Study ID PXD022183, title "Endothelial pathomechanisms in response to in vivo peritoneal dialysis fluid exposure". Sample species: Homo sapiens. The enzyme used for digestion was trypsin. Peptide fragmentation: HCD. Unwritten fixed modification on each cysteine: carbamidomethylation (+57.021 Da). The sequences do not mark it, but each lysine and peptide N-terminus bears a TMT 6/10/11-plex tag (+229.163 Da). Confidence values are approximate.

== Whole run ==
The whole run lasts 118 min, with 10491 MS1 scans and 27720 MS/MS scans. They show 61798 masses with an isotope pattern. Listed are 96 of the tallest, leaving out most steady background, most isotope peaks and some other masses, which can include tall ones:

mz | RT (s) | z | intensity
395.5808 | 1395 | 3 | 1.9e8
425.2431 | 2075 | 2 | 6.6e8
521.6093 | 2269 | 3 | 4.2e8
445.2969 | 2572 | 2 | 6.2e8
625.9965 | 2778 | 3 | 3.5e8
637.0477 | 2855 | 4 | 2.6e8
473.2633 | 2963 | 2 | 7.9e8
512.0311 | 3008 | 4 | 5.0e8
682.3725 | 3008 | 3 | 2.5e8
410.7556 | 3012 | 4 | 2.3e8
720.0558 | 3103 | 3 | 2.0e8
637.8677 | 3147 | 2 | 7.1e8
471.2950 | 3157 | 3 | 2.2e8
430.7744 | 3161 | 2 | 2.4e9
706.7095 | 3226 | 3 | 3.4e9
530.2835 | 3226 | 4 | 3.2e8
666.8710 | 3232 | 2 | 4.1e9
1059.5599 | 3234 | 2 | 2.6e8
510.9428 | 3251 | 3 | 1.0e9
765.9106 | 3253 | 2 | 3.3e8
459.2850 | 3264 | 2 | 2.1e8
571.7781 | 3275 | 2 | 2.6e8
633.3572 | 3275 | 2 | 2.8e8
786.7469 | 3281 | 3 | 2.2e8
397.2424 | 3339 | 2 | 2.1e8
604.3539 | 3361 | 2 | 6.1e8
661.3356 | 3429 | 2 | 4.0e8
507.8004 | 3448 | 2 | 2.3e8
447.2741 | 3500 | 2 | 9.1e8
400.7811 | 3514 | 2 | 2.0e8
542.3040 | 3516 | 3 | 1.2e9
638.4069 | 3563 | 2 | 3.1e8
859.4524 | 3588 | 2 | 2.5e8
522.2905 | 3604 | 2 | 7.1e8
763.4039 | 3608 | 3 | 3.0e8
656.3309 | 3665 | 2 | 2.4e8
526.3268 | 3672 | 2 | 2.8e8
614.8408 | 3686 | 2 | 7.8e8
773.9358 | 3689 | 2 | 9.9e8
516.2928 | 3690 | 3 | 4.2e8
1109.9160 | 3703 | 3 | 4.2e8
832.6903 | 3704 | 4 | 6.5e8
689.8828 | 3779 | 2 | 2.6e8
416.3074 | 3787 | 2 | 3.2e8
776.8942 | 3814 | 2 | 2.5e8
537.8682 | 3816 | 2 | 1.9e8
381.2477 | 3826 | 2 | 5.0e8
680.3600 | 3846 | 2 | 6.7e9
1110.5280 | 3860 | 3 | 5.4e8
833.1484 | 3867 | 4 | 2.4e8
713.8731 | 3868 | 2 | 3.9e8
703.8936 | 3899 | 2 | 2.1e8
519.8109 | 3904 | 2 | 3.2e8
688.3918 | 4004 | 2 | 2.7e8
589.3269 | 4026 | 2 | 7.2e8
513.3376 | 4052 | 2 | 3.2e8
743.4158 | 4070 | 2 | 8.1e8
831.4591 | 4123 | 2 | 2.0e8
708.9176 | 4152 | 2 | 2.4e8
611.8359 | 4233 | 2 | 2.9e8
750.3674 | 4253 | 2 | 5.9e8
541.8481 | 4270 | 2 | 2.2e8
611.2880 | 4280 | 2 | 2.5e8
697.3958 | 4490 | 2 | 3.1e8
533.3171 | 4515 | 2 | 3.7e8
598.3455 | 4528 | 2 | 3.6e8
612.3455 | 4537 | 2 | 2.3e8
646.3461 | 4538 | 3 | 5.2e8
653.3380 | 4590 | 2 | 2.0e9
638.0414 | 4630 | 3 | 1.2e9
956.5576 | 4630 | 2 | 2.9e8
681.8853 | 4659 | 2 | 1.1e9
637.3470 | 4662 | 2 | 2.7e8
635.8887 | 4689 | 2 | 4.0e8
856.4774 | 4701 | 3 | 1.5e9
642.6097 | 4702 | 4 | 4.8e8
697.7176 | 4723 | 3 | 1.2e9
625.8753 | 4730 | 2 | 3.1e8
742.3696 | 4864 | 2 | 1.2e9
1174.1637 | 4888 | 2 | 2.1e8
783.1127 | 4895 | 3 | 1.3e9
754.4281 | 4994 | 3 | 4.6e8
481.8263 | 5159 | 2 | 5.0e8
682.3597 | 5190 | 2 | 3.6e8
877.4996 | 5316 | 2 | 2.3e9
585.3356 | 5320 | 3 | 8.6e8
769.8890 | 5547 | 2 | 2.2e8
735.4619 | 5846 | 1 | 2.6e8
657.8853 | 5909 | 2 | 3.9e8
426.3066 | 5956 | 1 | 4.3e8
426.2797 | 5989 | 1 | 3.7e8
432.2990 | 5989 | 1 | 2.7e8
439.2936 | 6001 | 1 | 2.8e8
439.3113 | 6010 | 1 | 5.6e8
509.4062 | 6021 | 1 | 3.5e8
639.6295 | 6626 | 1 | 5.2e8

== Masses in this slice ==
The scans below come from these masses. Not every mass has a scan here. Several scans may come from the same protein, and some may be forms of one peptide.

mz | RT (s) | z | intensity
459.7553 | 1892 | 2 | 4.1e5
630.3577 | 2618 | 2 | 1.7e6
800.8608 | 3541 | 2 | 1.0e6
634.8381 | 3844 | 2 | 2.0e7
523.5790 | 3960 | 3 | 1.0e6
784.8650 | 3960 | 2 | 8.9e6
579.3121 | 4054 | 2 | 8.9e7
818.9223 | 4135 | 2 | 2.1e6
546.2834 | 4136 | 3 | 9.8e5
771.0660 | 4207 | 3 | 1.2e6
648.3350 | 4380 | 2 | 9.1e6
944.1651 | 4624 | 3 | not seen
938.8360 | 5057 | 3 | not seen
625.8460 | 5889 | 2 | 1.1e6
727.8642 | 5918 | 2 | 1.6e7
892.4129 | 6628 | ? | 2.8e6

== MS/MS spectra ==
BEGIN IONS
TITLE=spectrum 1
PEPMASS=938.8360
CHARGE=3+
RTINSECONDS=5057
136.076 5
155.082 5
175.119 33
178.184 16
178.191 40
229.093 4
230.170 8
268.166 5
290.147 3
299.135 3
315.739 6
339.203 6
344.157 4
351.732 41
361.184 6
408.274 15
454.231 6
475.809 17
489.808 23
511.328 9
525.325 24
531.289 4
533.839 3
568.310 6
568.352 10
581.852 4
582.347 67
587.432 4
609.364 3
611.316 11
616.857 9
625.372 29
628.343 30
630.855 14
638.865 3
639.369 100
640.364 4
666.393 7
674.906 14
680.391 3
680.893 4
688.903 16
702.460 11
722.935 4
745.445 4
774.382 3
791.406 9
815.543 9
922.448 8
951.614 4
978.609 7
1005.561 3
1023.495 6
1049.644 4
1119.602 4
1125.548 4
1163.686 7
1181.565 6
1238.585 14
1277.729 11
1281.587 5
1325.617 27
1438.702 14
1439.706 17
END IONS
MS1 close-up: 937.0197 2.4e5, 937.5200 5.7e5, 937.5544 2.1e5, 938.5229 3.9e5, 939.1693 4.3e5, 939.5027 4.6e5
Peptide candidates:
1. KDLYANNVLSGGTTMYPGIADR (prob. 0.99)
Protein: Actin, aortic smooth muscle (ACTA2, P62736) (or a close relative)
Fragment assignments: 136.076 [imm. Y], 155.082 [internal PG], 175.119 [y1+], 229.093 [internal NN], 230.170 [tag ion], 268.166 [internal PGI], 290.147 [y2+], 339.203 [internal PGIA], 344.157 [y3-NH3+], 351.732 [b2++], 361.184 [y3+], 408.274 [b3++], 454.231 [internal PGIAD], 489.808 [b4++], 525.325 [b5++], 531.289 [y5+], 582.347 [b6++], 587.432 [b1+], 611.316 [y6-NH3+], 628.343 [y6+], 630.855 [b7-NH3++], 639.369 [b7++], 680.391 [b8-NH3++], 680.893 [b8-NH3++ 13C], 688.903 [b8++], 702.460 [b2+], 745.445 [b9++], 774.382 [y7-NH3+], 791.406 [y7+], 815.543 [b3+], 922.448 [y8+], 978.609 [b4+], 1023.495 [y9+], 1049.644 [b5+], 1163.686 [b6+], 1181.565 [y11+], 1238.585 [y12+], 1277.729 [b7+], 1325.617 [y13+], 1438.702 [y14+], 1439.706 [y14+ 13C]

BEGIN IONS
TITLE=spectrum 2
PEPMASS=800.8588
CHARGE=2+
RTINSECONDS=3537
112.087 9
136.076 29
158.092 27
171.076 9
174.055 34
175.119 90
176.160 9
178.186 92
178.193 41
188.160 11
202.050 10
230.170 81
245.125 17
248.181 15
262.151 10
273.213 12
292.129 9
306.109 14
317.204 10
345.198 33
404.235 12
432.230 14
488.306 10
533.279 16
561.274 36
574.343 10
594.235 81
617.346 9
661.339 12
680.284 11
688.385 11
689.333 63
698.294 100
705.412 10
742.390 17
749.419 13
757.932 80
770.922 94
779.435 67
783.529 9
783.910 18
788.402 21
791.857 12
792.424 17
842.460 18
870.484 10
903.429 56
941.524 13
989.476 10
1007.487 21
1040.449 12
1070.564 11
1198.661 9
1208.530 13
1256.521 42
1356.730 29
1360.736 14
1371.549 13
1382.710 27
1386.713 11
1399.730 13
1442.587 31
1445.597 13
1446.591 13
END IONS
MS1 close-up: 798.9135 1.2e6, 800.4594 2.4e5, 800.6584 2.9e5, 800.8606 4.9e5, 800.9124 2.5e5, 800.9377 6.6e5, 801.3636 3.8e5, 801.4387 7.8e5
Peptide candidates:
1. DSEQVDSW(diox)MSR (prob. 0.90)
Protein: Spectrin alpha chain, erythrocytic 1 (SPTA1, P02549)
Fragment assignments: 112.087 [imm. R-NH3], 158.092 [y1-NH3+], 175.119 [y1+], 230.170 [tag ion], 245.125 [y2-NH3+], 262.151 [y2+], 306.109 [internal SW(diox)], 317.204 [a1+], 345.198 [b1+], 404.235 [a2+], 432.230 [b2+], 533.279 [a3+], 561.274 [b3+], 594.235 [y4-NH3+], 661.339 [a4+], 680.284 [y5-H2O+], 689.333 [b4+], 698.294 [y5+], 788.402 [b5+], 791.857 [prec-H2O++], 903.429 [b6+], 1040.449 [y8+], 1208.530 [b8+], 1256.521 [y10+]

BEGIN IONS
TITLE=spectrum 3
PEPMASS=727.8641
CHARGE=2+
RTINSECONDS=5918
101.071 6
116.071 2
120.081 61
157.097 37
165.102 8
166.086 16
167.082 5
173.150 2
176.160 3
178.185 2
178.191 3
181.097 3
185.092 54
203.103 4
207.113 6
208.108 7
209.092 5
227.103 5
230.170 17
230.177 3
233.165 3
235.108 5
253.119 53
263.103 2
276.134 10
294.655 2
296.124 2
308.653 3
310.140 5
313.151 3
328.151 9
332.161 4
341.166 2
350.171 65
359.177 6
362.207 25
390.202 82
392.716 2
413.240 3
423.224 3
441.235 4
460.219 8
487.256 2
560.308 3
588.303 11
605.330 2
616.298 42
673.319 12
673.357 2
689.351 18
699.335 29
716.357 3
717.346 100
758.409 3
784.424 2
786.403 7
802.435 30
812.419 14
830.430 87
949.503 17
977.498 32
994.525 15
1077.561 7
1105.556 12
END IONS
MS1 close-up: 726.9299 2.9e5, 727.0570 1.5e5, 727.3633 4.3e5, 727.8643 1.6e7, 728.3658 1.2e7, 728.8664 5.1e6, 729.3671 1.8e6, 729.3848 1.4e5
Peptide candidates:
1. CPETLFQPSF (prob. 0.99)
Protein: Actin, aortic smooth muscle (ACTA2, P62736) (or a close relative)
Fragment assignments: 101.071 [imm. Q], 120.081 [imm. F], 157.097 [internal PS-CO], 166.086 [y1+], 167.082 [internal PS-H2O], 185.092 [internal PS], 209.092 [internal PE-H2O], 227.103 [internal PE], 230.170 [tag ion], 235.108 [y2-H2O+], 253.119 [y2+], 276.134 [internal FQ], 310.140 [internal PET-H2O], 313.151 [internal QPS], 328.151 [internal PET], 332.161 [y3-H2O+], 350.171 [y3+], 362.207 [a1+], 390.202 [b1+], 441.235 [internal PETL], 460.219 [y4-H2O+], 487.256 [b2+], 588.303 [a3+], 616.298 [b3+], 689.351 [a4+], 699.335 [b4-H2O+], 717.346 [b4+], 802.435 [a5+], 812.419 [b5-H2O+], 830.430 [b5+], 949.503 [a6+], 977.498 [b6+], 1077.561 [a7+], 1105.556 [b7+]

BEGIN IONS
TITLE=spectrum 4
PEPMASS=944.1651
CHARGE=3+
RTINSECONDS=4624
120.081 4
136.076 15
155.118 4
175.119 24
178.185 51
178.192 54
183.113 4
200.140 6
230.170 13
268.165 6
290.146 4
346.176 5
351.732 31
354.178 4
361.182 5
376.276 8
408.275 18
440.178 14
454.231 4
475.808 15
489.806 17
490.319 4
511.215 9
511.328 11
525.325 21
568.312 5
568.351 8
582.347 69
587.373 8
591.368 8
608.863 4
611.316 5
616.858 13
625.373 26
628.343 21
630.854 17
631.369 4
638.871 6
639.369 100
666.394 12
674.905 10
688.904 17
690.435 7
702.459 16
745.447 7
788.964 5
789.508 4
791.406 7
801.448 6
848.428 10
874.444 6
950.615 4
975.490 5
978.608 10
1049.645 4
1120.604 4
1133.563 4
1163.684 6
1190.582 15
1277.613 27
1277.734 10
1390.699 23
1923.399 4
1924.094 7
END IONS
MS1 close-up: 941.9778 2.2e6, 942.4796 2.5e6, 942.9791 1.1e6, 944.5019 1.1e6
Relative to scan 1, this peptide measures about 15.99 Da heavier. Recurring here: scan 1's b7++, b8++, b9++, y1+, y2+, y3+, y6+ and y7+.
Peptide candidates:
1. KDLYANNVLSGGTTM(ox)YPGIADR (prob. 0.99)
Protein: Actin, aortic smooth muscle (ACTA2, P62736) (or a close relative)
Fragment assignments: 136.076 [imm. Y], 175.119 [y1+], 230.170 [tag ion], 268.165 [internal PGI], 290.146 [y2+], 351.732 [b2++], 361.182 [y3+], 408.275 [b3++], 454.231 [internal PGIAD], 489.806 [b4++], 525.325 [b5++], 582.347 [b6++], 611.316 [y6-NH3+], 628.343 [y6+], 630.854 [b7-NH3++], 639.369 [b7++], 688.904 [b8++], 702.459 [b2+], 745.447 [b9++], 788.964 [b10++], 791.406 [y7+], 874.444 [y8-CH4SO+], 950.615 [a4+], 975.490 [y9-CH4SO+], 978.608 [b4+], 1049.645 [b5+], 1133.563 [y11-CH4SO+], 1163.684 [b6+], 1190.582 [y12-CH4SO+], 1277.613 [y13-CH4SO+], 1277.734 [b7+], 1390.699 [y14-CH4SO+]

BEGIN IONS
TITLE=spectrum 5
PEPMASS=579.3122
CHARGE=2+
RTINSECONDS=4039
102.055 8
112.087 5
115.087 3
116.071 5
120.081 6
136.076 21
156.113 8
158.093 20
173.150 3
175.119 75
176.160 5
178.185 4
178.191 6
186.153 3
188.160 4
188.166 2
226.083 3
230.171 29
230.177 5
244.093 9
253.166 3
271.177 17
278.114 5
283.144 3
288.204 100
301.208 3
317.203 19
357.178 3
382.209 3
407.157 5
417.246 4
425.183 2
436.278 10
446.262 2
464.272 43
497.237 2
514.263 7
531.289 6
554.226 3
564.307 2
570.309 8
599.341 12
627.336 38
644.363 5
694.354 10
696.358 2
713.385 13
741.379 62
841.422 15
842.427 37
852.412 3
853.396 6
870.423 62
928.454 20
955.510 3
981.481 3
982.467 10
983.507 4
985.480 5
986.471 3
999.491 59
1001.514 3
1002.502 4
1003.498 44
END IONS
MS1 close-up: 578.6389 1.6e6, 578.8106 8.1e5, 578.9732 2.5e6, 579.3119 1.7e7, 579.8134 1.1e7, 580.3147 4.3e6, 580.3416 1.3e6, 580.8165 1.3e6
Peptide candidates:
1. SFYNELR (prob. 0.99)
Protein: Actin, aortic smooth muscle (ACTA2, P62736) (or a close relative)
Fragment assignments: 102.055 [imm. E], 112.087 [imm. R-NH3], 120.081 [imm. F], 136.076 [imm. Y], 158.093 [y1-NH3+], 175.119 [y1+], 226.083 [internal NE-H2O], 230.171 [tag ion], 244.093 [internal NE], 271.177 [y2-NH3+], 278.114 [internal YN], 288.204 [y2+], 317.203 [b1+], 357.178 [internal NEL], 407.157 [internal YNE], 417.246 [y3+], 425.183 [internal FYN], 436.278 [a2+], 446.262 [b2-H2O+], 464.272 [b2+], 514.263 [y4-NH3+], 531.289 [y4+], 554.226 [internal FYNE], 570.309 [prec-H2O++], 599.341 [a3+], 627.336 [b3+], 694.354 [y5+], 713.385 [a4+], 741.379 [b4+], 841.422 [y6+], 842.427 [a5+], 852.412 [b5-H2O+], 853.396 [b5-NH3+], 870.423 [b5+], 955.510 [a6+], 983.507 [b6+]

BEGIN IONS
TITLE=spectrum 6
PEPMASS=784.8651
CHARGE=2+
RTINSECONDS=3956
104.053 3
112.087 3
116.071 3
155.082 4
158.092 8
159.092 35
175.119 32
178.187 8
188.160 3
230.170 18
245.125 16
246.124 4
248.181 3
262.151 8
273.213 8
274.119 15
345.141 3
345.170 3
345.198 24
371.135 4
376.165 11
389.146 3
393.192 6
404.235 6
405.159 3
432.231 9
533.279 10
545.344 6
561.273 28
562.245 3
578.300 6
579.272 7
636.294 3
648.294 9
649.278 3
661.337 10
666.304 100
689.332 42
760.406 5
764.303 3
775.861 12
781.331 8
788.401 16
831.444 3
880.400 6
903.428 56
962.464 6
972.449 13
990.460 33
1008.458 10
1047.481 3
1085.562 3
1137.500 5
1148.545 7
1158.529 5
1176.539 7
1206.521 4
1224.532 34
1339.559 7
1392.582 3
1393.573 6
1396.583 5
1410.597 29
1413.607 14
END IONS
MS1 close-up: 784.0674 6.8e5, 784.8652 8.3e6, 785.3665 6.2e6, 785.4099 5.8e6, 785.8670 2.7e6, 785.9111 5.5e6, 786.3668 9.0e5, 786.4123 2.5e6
Compared with scan 2, this peptide measures about 31.99 Da lighter. Recurring here: that scan's b1+, b2+, b3+, b4+, b5+, b6+, y1+ and y2+. Moved by the same mass: scan 2's b8+ to 1176.539, y5+ to 666.304, y8+ to 1008.458, y10+ to 1224.532.
Peptide candidates:
1. DSEQVDSWMSR (prob. 0.99)
Protein: Spectrin alpha chain, erythrocytic 1 (SPTA1, P02549)
Fragment assignments: 104.053 [imm. M], 112.087 [imm. R-NH3], 158.092 [y1-NH3+], 159.092 [imm. W], 175.119 [y1+], 230.170 [tag ion], 245.125 [y2-NH3+], 246.124 [internal SW-CO], 262.151 [y2+], 274.119 [internal SW], 345.141 [internal SEQ], 345.198 [b1+], 371.135 [internal DSW-H2O], 376.165 [y3-NH3+], 389.146 [internal DSW], 393.192 [y3+], 404.235 [a2+], 405.159 [internal SWM], 432.231 [b2+], 533.279 [a3+], 561.273 [b3+], 562.245 [y4-NH3+], 579.272 [y4+], 648.294 [y5-H2O+], 649.278 [y5-NH3+], 661.337 [a4+], 666.304 [y5+], 689.332 [b4+], 760.406 [a5+], 764.303 [y6-NH3+], 775.861 [prec-H2O++], 781.331 [y6+], 788.401 [b5+], 880.400 [y7+], 903.428 [b6+], 962.464 [a7+], 972.449 [b7-H2O+], 990.460 [b7+], 1008.458 [y8+], 1137.500 [y9+], 1148.545 [a8+], 1158.529 [b8-H2O+], 1176.539 [b8+], 1206.521 [y10-H2O+], 1224.532 [y10+]

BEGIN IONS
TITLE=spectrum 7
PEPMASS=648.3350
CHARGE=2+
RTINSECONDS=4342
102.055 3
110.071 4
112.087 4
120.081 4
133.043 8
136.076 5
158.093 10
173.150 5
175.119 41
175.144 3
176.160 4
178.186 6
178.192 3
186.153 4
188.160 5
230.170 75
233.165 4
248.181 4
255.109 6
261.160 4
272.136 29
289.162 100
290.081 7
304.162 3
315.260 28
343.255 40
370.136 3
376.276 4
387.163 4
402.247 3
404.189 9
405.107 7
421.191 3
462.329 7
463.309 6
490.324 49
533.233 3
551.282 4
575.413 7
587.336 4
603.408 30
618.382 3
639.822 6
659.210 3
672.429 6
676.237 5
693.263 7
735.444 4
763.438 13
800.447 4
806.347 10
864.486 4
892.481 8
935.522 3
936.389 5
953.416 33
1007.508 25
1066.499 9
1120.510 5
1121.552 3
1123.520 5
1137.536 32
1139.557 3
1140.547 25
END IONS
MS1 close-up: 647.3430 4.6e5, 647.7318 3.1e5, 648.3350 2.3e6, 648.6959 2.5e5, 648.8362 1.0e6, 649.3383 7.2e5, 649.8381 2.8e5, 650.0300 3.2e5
Peptide candidates:
1. IFQMNEER (prob. 0.95)
Protein: Isoform 6 of Melanoma inhibitory activity protein 2 (MIA2, Q96PC5-7) (or a close relative)
Fragment assignments: 102.055 [imm. E], 112.087 [imm. R-NH3], 120.081 [imm. F], 158.093 [y1-NH3+], 175.119 [y1+], 230.170 [tag ion], 304.162 [y2+], 315.260 [a1+], 343.255 [b1+], 462.329 [a2+], 490.324 [b2+], 618.382 [b3+], 639.822 [prec-NH3++], 806.347 [y6+], 936.389 [y7-NH3+], 953.416 [y7+], 1121.552 [b7+]

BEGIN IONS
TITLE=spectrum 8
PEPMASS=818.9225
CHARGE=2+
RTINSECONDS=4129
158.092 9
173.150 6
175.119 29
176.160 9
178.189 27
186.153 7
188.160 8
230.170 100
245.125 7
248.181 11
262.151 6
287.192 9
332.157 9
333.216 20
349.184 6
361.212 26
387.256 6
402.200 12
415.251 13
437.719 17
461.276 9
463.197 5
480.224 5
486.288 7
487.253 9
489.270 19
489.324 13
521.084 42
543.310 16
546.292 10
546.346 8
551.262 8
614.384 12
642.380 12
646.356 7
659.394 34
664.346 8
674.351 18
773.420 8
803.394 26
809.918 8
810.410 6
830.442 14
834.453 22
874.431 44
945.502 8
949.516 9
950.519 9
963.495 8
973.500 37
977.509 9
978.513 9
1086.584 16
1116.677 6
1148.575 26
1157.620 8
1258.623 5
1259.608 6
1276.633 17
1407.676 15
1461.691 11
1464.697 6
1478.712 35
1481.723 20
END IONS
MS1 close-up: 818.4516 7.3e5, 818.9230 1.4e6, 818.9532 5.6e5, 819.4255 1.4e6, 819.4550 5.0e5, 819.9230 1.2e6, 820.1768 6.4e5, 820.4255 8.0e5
Peptide candidates:
1. MQGQEAVLAMSSR (prob. 0.99)
Protein: Splicing factor 3B subunit 3 (SF3B3, Q15393)
Fragment assignments: 158.092 [y1-NH3+], 175.119 [y1+], 230.170 [tag ion], 245.125 [y2-NH3+], 262.151 [y2+], 332.157 [y3-NH3+], 333.216 [a1+], 349.184 [y3+], 361.212 [b1+], 461.276 [a2+], 463.197 [y4-NH3+], 480.224 [y4+], 489.270 [b2+], 546.292 [b3+], 551.262 [y5+], 646.356 [a4+], 664.346 [y6+], 674.351 [b4+], 803.394 [b5+], 809.918 [prec-H2O++], 810.410 [prec-NH3++], 834.453 [y8+], 874.431 [b6+], 945.502 [a7+], 963.495 [y9+], 973.500 [b7+], 1086.584 [b8+], 1148.575 [y11+], 1157.620 [b9+], 1258.623 [y12-H2O+], 1259.608 [y12-NH3+], 1276.633 [y12+]

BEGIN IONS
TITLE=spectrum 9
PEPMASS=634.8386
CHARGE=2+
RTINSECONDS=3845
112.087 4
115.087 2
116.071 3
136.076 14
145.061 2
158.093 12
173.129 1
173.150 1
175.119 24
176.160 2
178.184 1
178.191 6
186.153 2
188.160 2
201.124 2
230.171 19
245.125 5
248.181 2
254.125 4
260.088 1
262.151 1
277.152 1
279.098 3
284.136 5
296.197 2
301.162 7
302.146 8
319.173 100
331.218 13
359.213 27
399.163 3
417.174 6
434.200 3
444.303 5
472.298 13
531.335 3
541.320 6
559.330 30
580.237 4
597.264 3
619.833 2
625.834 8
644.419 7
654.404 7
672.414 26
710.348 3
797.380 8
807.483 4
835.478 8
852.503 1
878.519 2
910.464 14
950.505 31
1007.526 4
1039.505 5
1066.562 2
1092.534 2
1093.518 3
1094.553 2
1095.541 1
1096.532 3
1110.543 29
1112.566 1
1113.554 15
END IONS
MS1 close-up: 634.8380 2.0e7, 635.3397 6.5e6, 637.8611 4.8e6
Peptide candidates:
1. ELSLYDGSR (prob. 0.99)
Protein: von Willebrand factor A domain-containing protein 8 (VWA8, A3KMH1)
Fragment assignments: 112.087 [imm. R-NH3], 136.076 [imm. Y], 145.061 [internal GS], 158.093 [y1-NH3+], 173.129 [internal LS-CO], 175.119 [y1+], 201.124 [internal LS], 230.171 [tag ion], 245.125 [y2-NH3+], 260.088 [internal DGS], 262.151 [y2+], 279.098 [internal YD], 301.162 [y3-H2O+], 302.146 [y3-NH3+], 319.173 [y3+], 331.218 [a1+], 359.213 [b1+], 417.174 [y4-NH3+], 434.200 [y4+], 444.303 [a2+], 472.298 [b2+], 531.335 [a3+], 541.320 [b3-H2O+], 559.330 [b3+], 580.237 [y5-NH3+], 597.264 [y5+], 625.834 [prec-H2O++], 644.419 [a4+], 654.404 [b4-H2O+], 672.414 [b4+], 710.348 [y6+], 797.380 [y7+], 807.483 [a5+], 835.478 [b5+], 910.464 [y8+], 950.505 [b6+], 1007.526 [b7+], 1066.562 [a8+], 1094.553 [b8+]

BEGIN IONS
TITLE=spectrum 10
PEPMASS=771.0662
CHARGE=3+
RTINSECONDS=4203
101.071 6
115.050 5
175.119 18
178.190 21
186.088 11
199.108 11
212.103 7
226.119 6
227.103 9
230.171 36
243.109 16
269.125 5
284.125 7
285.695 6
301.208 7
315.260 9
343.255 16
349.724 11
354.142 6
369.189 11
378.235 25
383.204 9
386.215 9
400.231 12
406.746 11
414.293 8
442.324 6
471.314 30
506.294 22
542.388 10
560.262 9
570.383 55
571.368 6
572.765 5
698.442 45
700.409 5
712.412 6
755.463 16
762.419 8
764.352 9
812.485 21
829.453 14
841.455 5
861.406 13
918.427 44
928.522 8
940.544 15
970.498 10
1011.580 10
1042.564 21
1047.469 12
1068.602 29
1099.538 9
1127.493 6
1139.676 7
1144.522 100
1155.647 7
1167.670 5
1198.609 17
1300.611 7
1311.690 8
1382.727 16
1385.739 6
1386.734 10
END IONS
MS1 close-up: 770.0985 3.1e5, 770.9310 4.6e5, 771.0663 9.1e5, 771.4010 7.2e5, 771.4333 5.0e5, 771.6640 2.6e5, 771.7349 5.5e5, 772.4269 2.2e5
Peptide candidates:
1. ALGVQGGQAGVPEGPGFCPQR (prob. 0.99)
Protein: Collagen alpha-3(V) chain (COL5A3, P25940)
Fragment assignments: 101.071 [imm. Q], 115.050 [internal GG], 175.119 [y1+], 186.088 [internal QG], 199.108 [internal PE-CO], 212.103 [internal GPG], 226.119 [internal PQ], 227.103 [internal PE], 230.171 [tag ion], 243.109 [internal QGG], 284.125 [internal PEG], 301.208 [b1+], 383.204 [y3-NH3+], 400.231 [y3+], 414.293 [b2+], 471.314 [b3+], 542.388 [a4+], 560.262 [y4+], 570.383 [b4+], 572.765 [y10++], 698.442 [b5+], 755.463 [b6+], 764.352 [y6+], 812.485 [b7+], 861.406 [y7+], 918.427 [y8+], 940.544 [b8+], 1011.580 [b9+], 1047.469 [y9+], 1068.602 [b10+], 1127.493 [y10-NH3+], 1139.676 [a11+], 1144.522 [y10+], 1167.670 [b11+], 1300.611 [y12+]
Likely co-fragmented peptide: LVEEEVNIPNR (2+), giving 386.215 [y3+], 442.324 [b2+], 571.368 [b3+], 700.409 [b4+], 712.412 [y6+], 829.453 [b5+], 841.455 [y7+], 928.522 [b6+], 970.498 [y8+], 1042.564 [b7+], 1099.538 [y9+], 1155.647 [b8+], 1198.609 [y10+]

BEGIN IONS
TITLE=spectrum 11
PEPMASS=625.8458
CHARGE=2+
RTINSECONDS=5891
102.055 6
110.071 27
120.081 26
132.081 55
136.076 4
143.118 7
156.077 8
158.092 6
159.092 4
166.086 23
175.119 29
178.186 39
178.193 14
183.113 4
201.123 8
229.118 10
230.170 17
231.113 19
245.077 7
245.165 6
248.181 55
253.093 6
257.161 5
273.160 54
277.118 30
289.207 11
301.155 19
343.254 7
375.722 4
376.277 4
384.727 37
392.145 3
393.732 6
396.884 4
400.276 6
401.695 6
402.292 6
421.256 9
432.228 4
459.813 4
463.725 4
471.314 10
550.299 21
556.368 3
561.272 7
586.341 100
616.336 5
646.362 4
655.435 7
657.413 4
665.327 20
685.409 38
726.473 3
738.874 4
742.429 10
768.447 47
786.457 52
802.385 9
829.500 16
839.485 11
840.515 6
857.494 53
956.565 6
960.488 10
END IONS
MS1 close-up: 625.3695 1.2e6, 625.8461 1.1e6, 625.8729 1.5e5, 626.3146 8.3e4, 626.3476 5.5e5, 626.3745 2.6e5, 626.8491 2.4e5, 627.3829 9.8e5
Peptide candidates:
1. LGADVTAVEF (prob. 0.99)
Protein: Dihydrolipoyl dehydrogenase, mitochondrial (DLD, P09622)
Fragment assignments: 102.055 [imm. E], 120.081 [imm. F], 166.086 [y1+], 230.170 [tag ion], 277.118 [y2-H2O+], 343.254 [b1+], 400.276 [b2+], 471.314 [b3+], 586.341 [b4+], 657.413 [a5+], 685.409 [b5+], 768.447 [b6-H2O+], 786.457 [b6+], 829.500 [a7+], 839.485 [b7-H2O+], 857.494 [b7+], 956.565 [b8+]

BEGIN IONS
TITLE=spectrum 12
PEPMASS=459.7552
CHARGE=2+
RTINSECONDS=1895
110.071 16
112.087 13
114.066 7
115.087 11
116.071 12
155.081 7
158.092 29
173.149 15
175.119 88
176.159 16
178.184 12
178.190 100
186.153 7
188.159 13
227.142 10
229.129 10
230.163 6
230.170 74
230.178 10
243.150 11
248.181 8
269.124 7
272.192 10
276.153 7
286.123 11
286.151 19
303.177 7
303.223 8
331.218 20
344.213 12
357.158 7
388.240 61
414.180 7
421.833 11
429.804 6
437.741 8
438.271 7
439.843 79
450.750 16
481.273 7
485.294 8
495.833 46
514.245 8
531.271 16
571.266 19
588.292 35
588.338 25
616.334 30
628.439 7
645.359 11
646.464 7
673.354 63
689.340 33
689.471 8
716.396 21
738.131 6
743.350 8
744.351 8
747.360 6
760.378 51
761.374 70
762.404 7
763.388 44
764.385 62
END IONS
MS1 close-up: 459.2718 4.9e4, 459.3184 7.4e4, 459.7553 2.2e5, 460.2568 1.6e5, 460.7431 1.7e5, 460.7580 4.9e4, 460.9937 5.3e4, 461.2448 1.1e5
Peptide candidates:
1. TGPMGAR (prob. 0.99)
Protein: Collagen alpha-3(V) chain (COL5A3, P25940)
Fragment assignments: 112.087 [imm. R-NH3], 158.092 [y1-NH3+], 175.119 [y1+], 229.129 [y2-NH3+], 230.170 [tag ion], 286.123 [internal GPM], 286.151 [y3-NH3+], 303.177 [y3+], 303.223 [a1+], 331.218 [b1+], 357.158 [internal PMGA], 388.240 [b2+], 450.750 [prec-H2O++], 485.294 [b3+], 514.245 [y5-NH3+], 531.271 [y5+], 571.266 [y6-NH3+], 588.292 [y6+], 588.338 [a4+], 616.334 [b4+], 645.359 [a5+], 673.354 [b5+]

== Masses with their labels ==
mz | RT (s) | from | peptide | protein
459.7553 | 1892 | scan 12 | TGPMGAR | COL5A3
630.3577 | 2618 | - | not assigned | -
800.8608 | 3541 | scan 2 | DSEQVDSW(diox)MSR | SPTA1
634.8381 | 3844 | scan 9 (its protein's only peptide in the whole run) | ELSLYDGSR | VWA8 (rests on one peptide)
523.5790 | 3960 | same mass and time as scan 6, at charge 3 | DSEQVDSWMSR | SPTA1
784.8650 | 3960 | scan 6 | DSEQVDSWMSR | SPTA1
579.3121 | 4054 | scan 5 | SFYNELR | ACTA2 (or a close relative)
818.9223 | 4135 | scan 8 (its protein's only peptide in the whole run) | MQGQEAVLAMSSR | SF3B3 (rests on one peptide)
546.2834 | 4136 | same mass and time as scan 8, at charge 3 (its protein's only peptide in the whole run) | MQGQEAVLAMSSR | SF3B3 (rests on one peptide)
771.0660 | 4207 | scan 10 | ALGVQGGQAGVPEGPGFCPQR | COL5A3
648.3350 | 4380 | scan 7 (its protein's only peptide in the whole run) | IFQMNEER | MIA2 (or a close relative) (rests on one peptide)
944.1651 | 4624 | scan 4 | KDLYANNVLSGGTTM(ox)YPGIADR | ACTA2 (or a close relative)
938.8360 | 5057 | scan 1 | KDLYANNVLSGGTTMYPGIADR | ACTA2 (or a close relative)
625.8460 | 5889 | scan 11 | LGADVTAVEF | DLD
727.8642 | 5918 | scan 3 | CPETLFQPSF | ACTA2 (or a close relative)
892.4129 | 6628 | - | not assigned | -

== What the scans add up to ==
- Scans 1, 3, 4 and 5: 3 peptides of Actin, aortic smooth muscle (ACTA2, P62736). These scans cover residues 91-97, 259-268 and 293-314 of its 377 residues. Each could also come from a close relative.
- Scans 10 and 12: 2 peptides of Collagen alpha-3(V) chain (COL5A3, P25940). These scans cover residues 37-57 and 1342-1348 of its 1745 residues.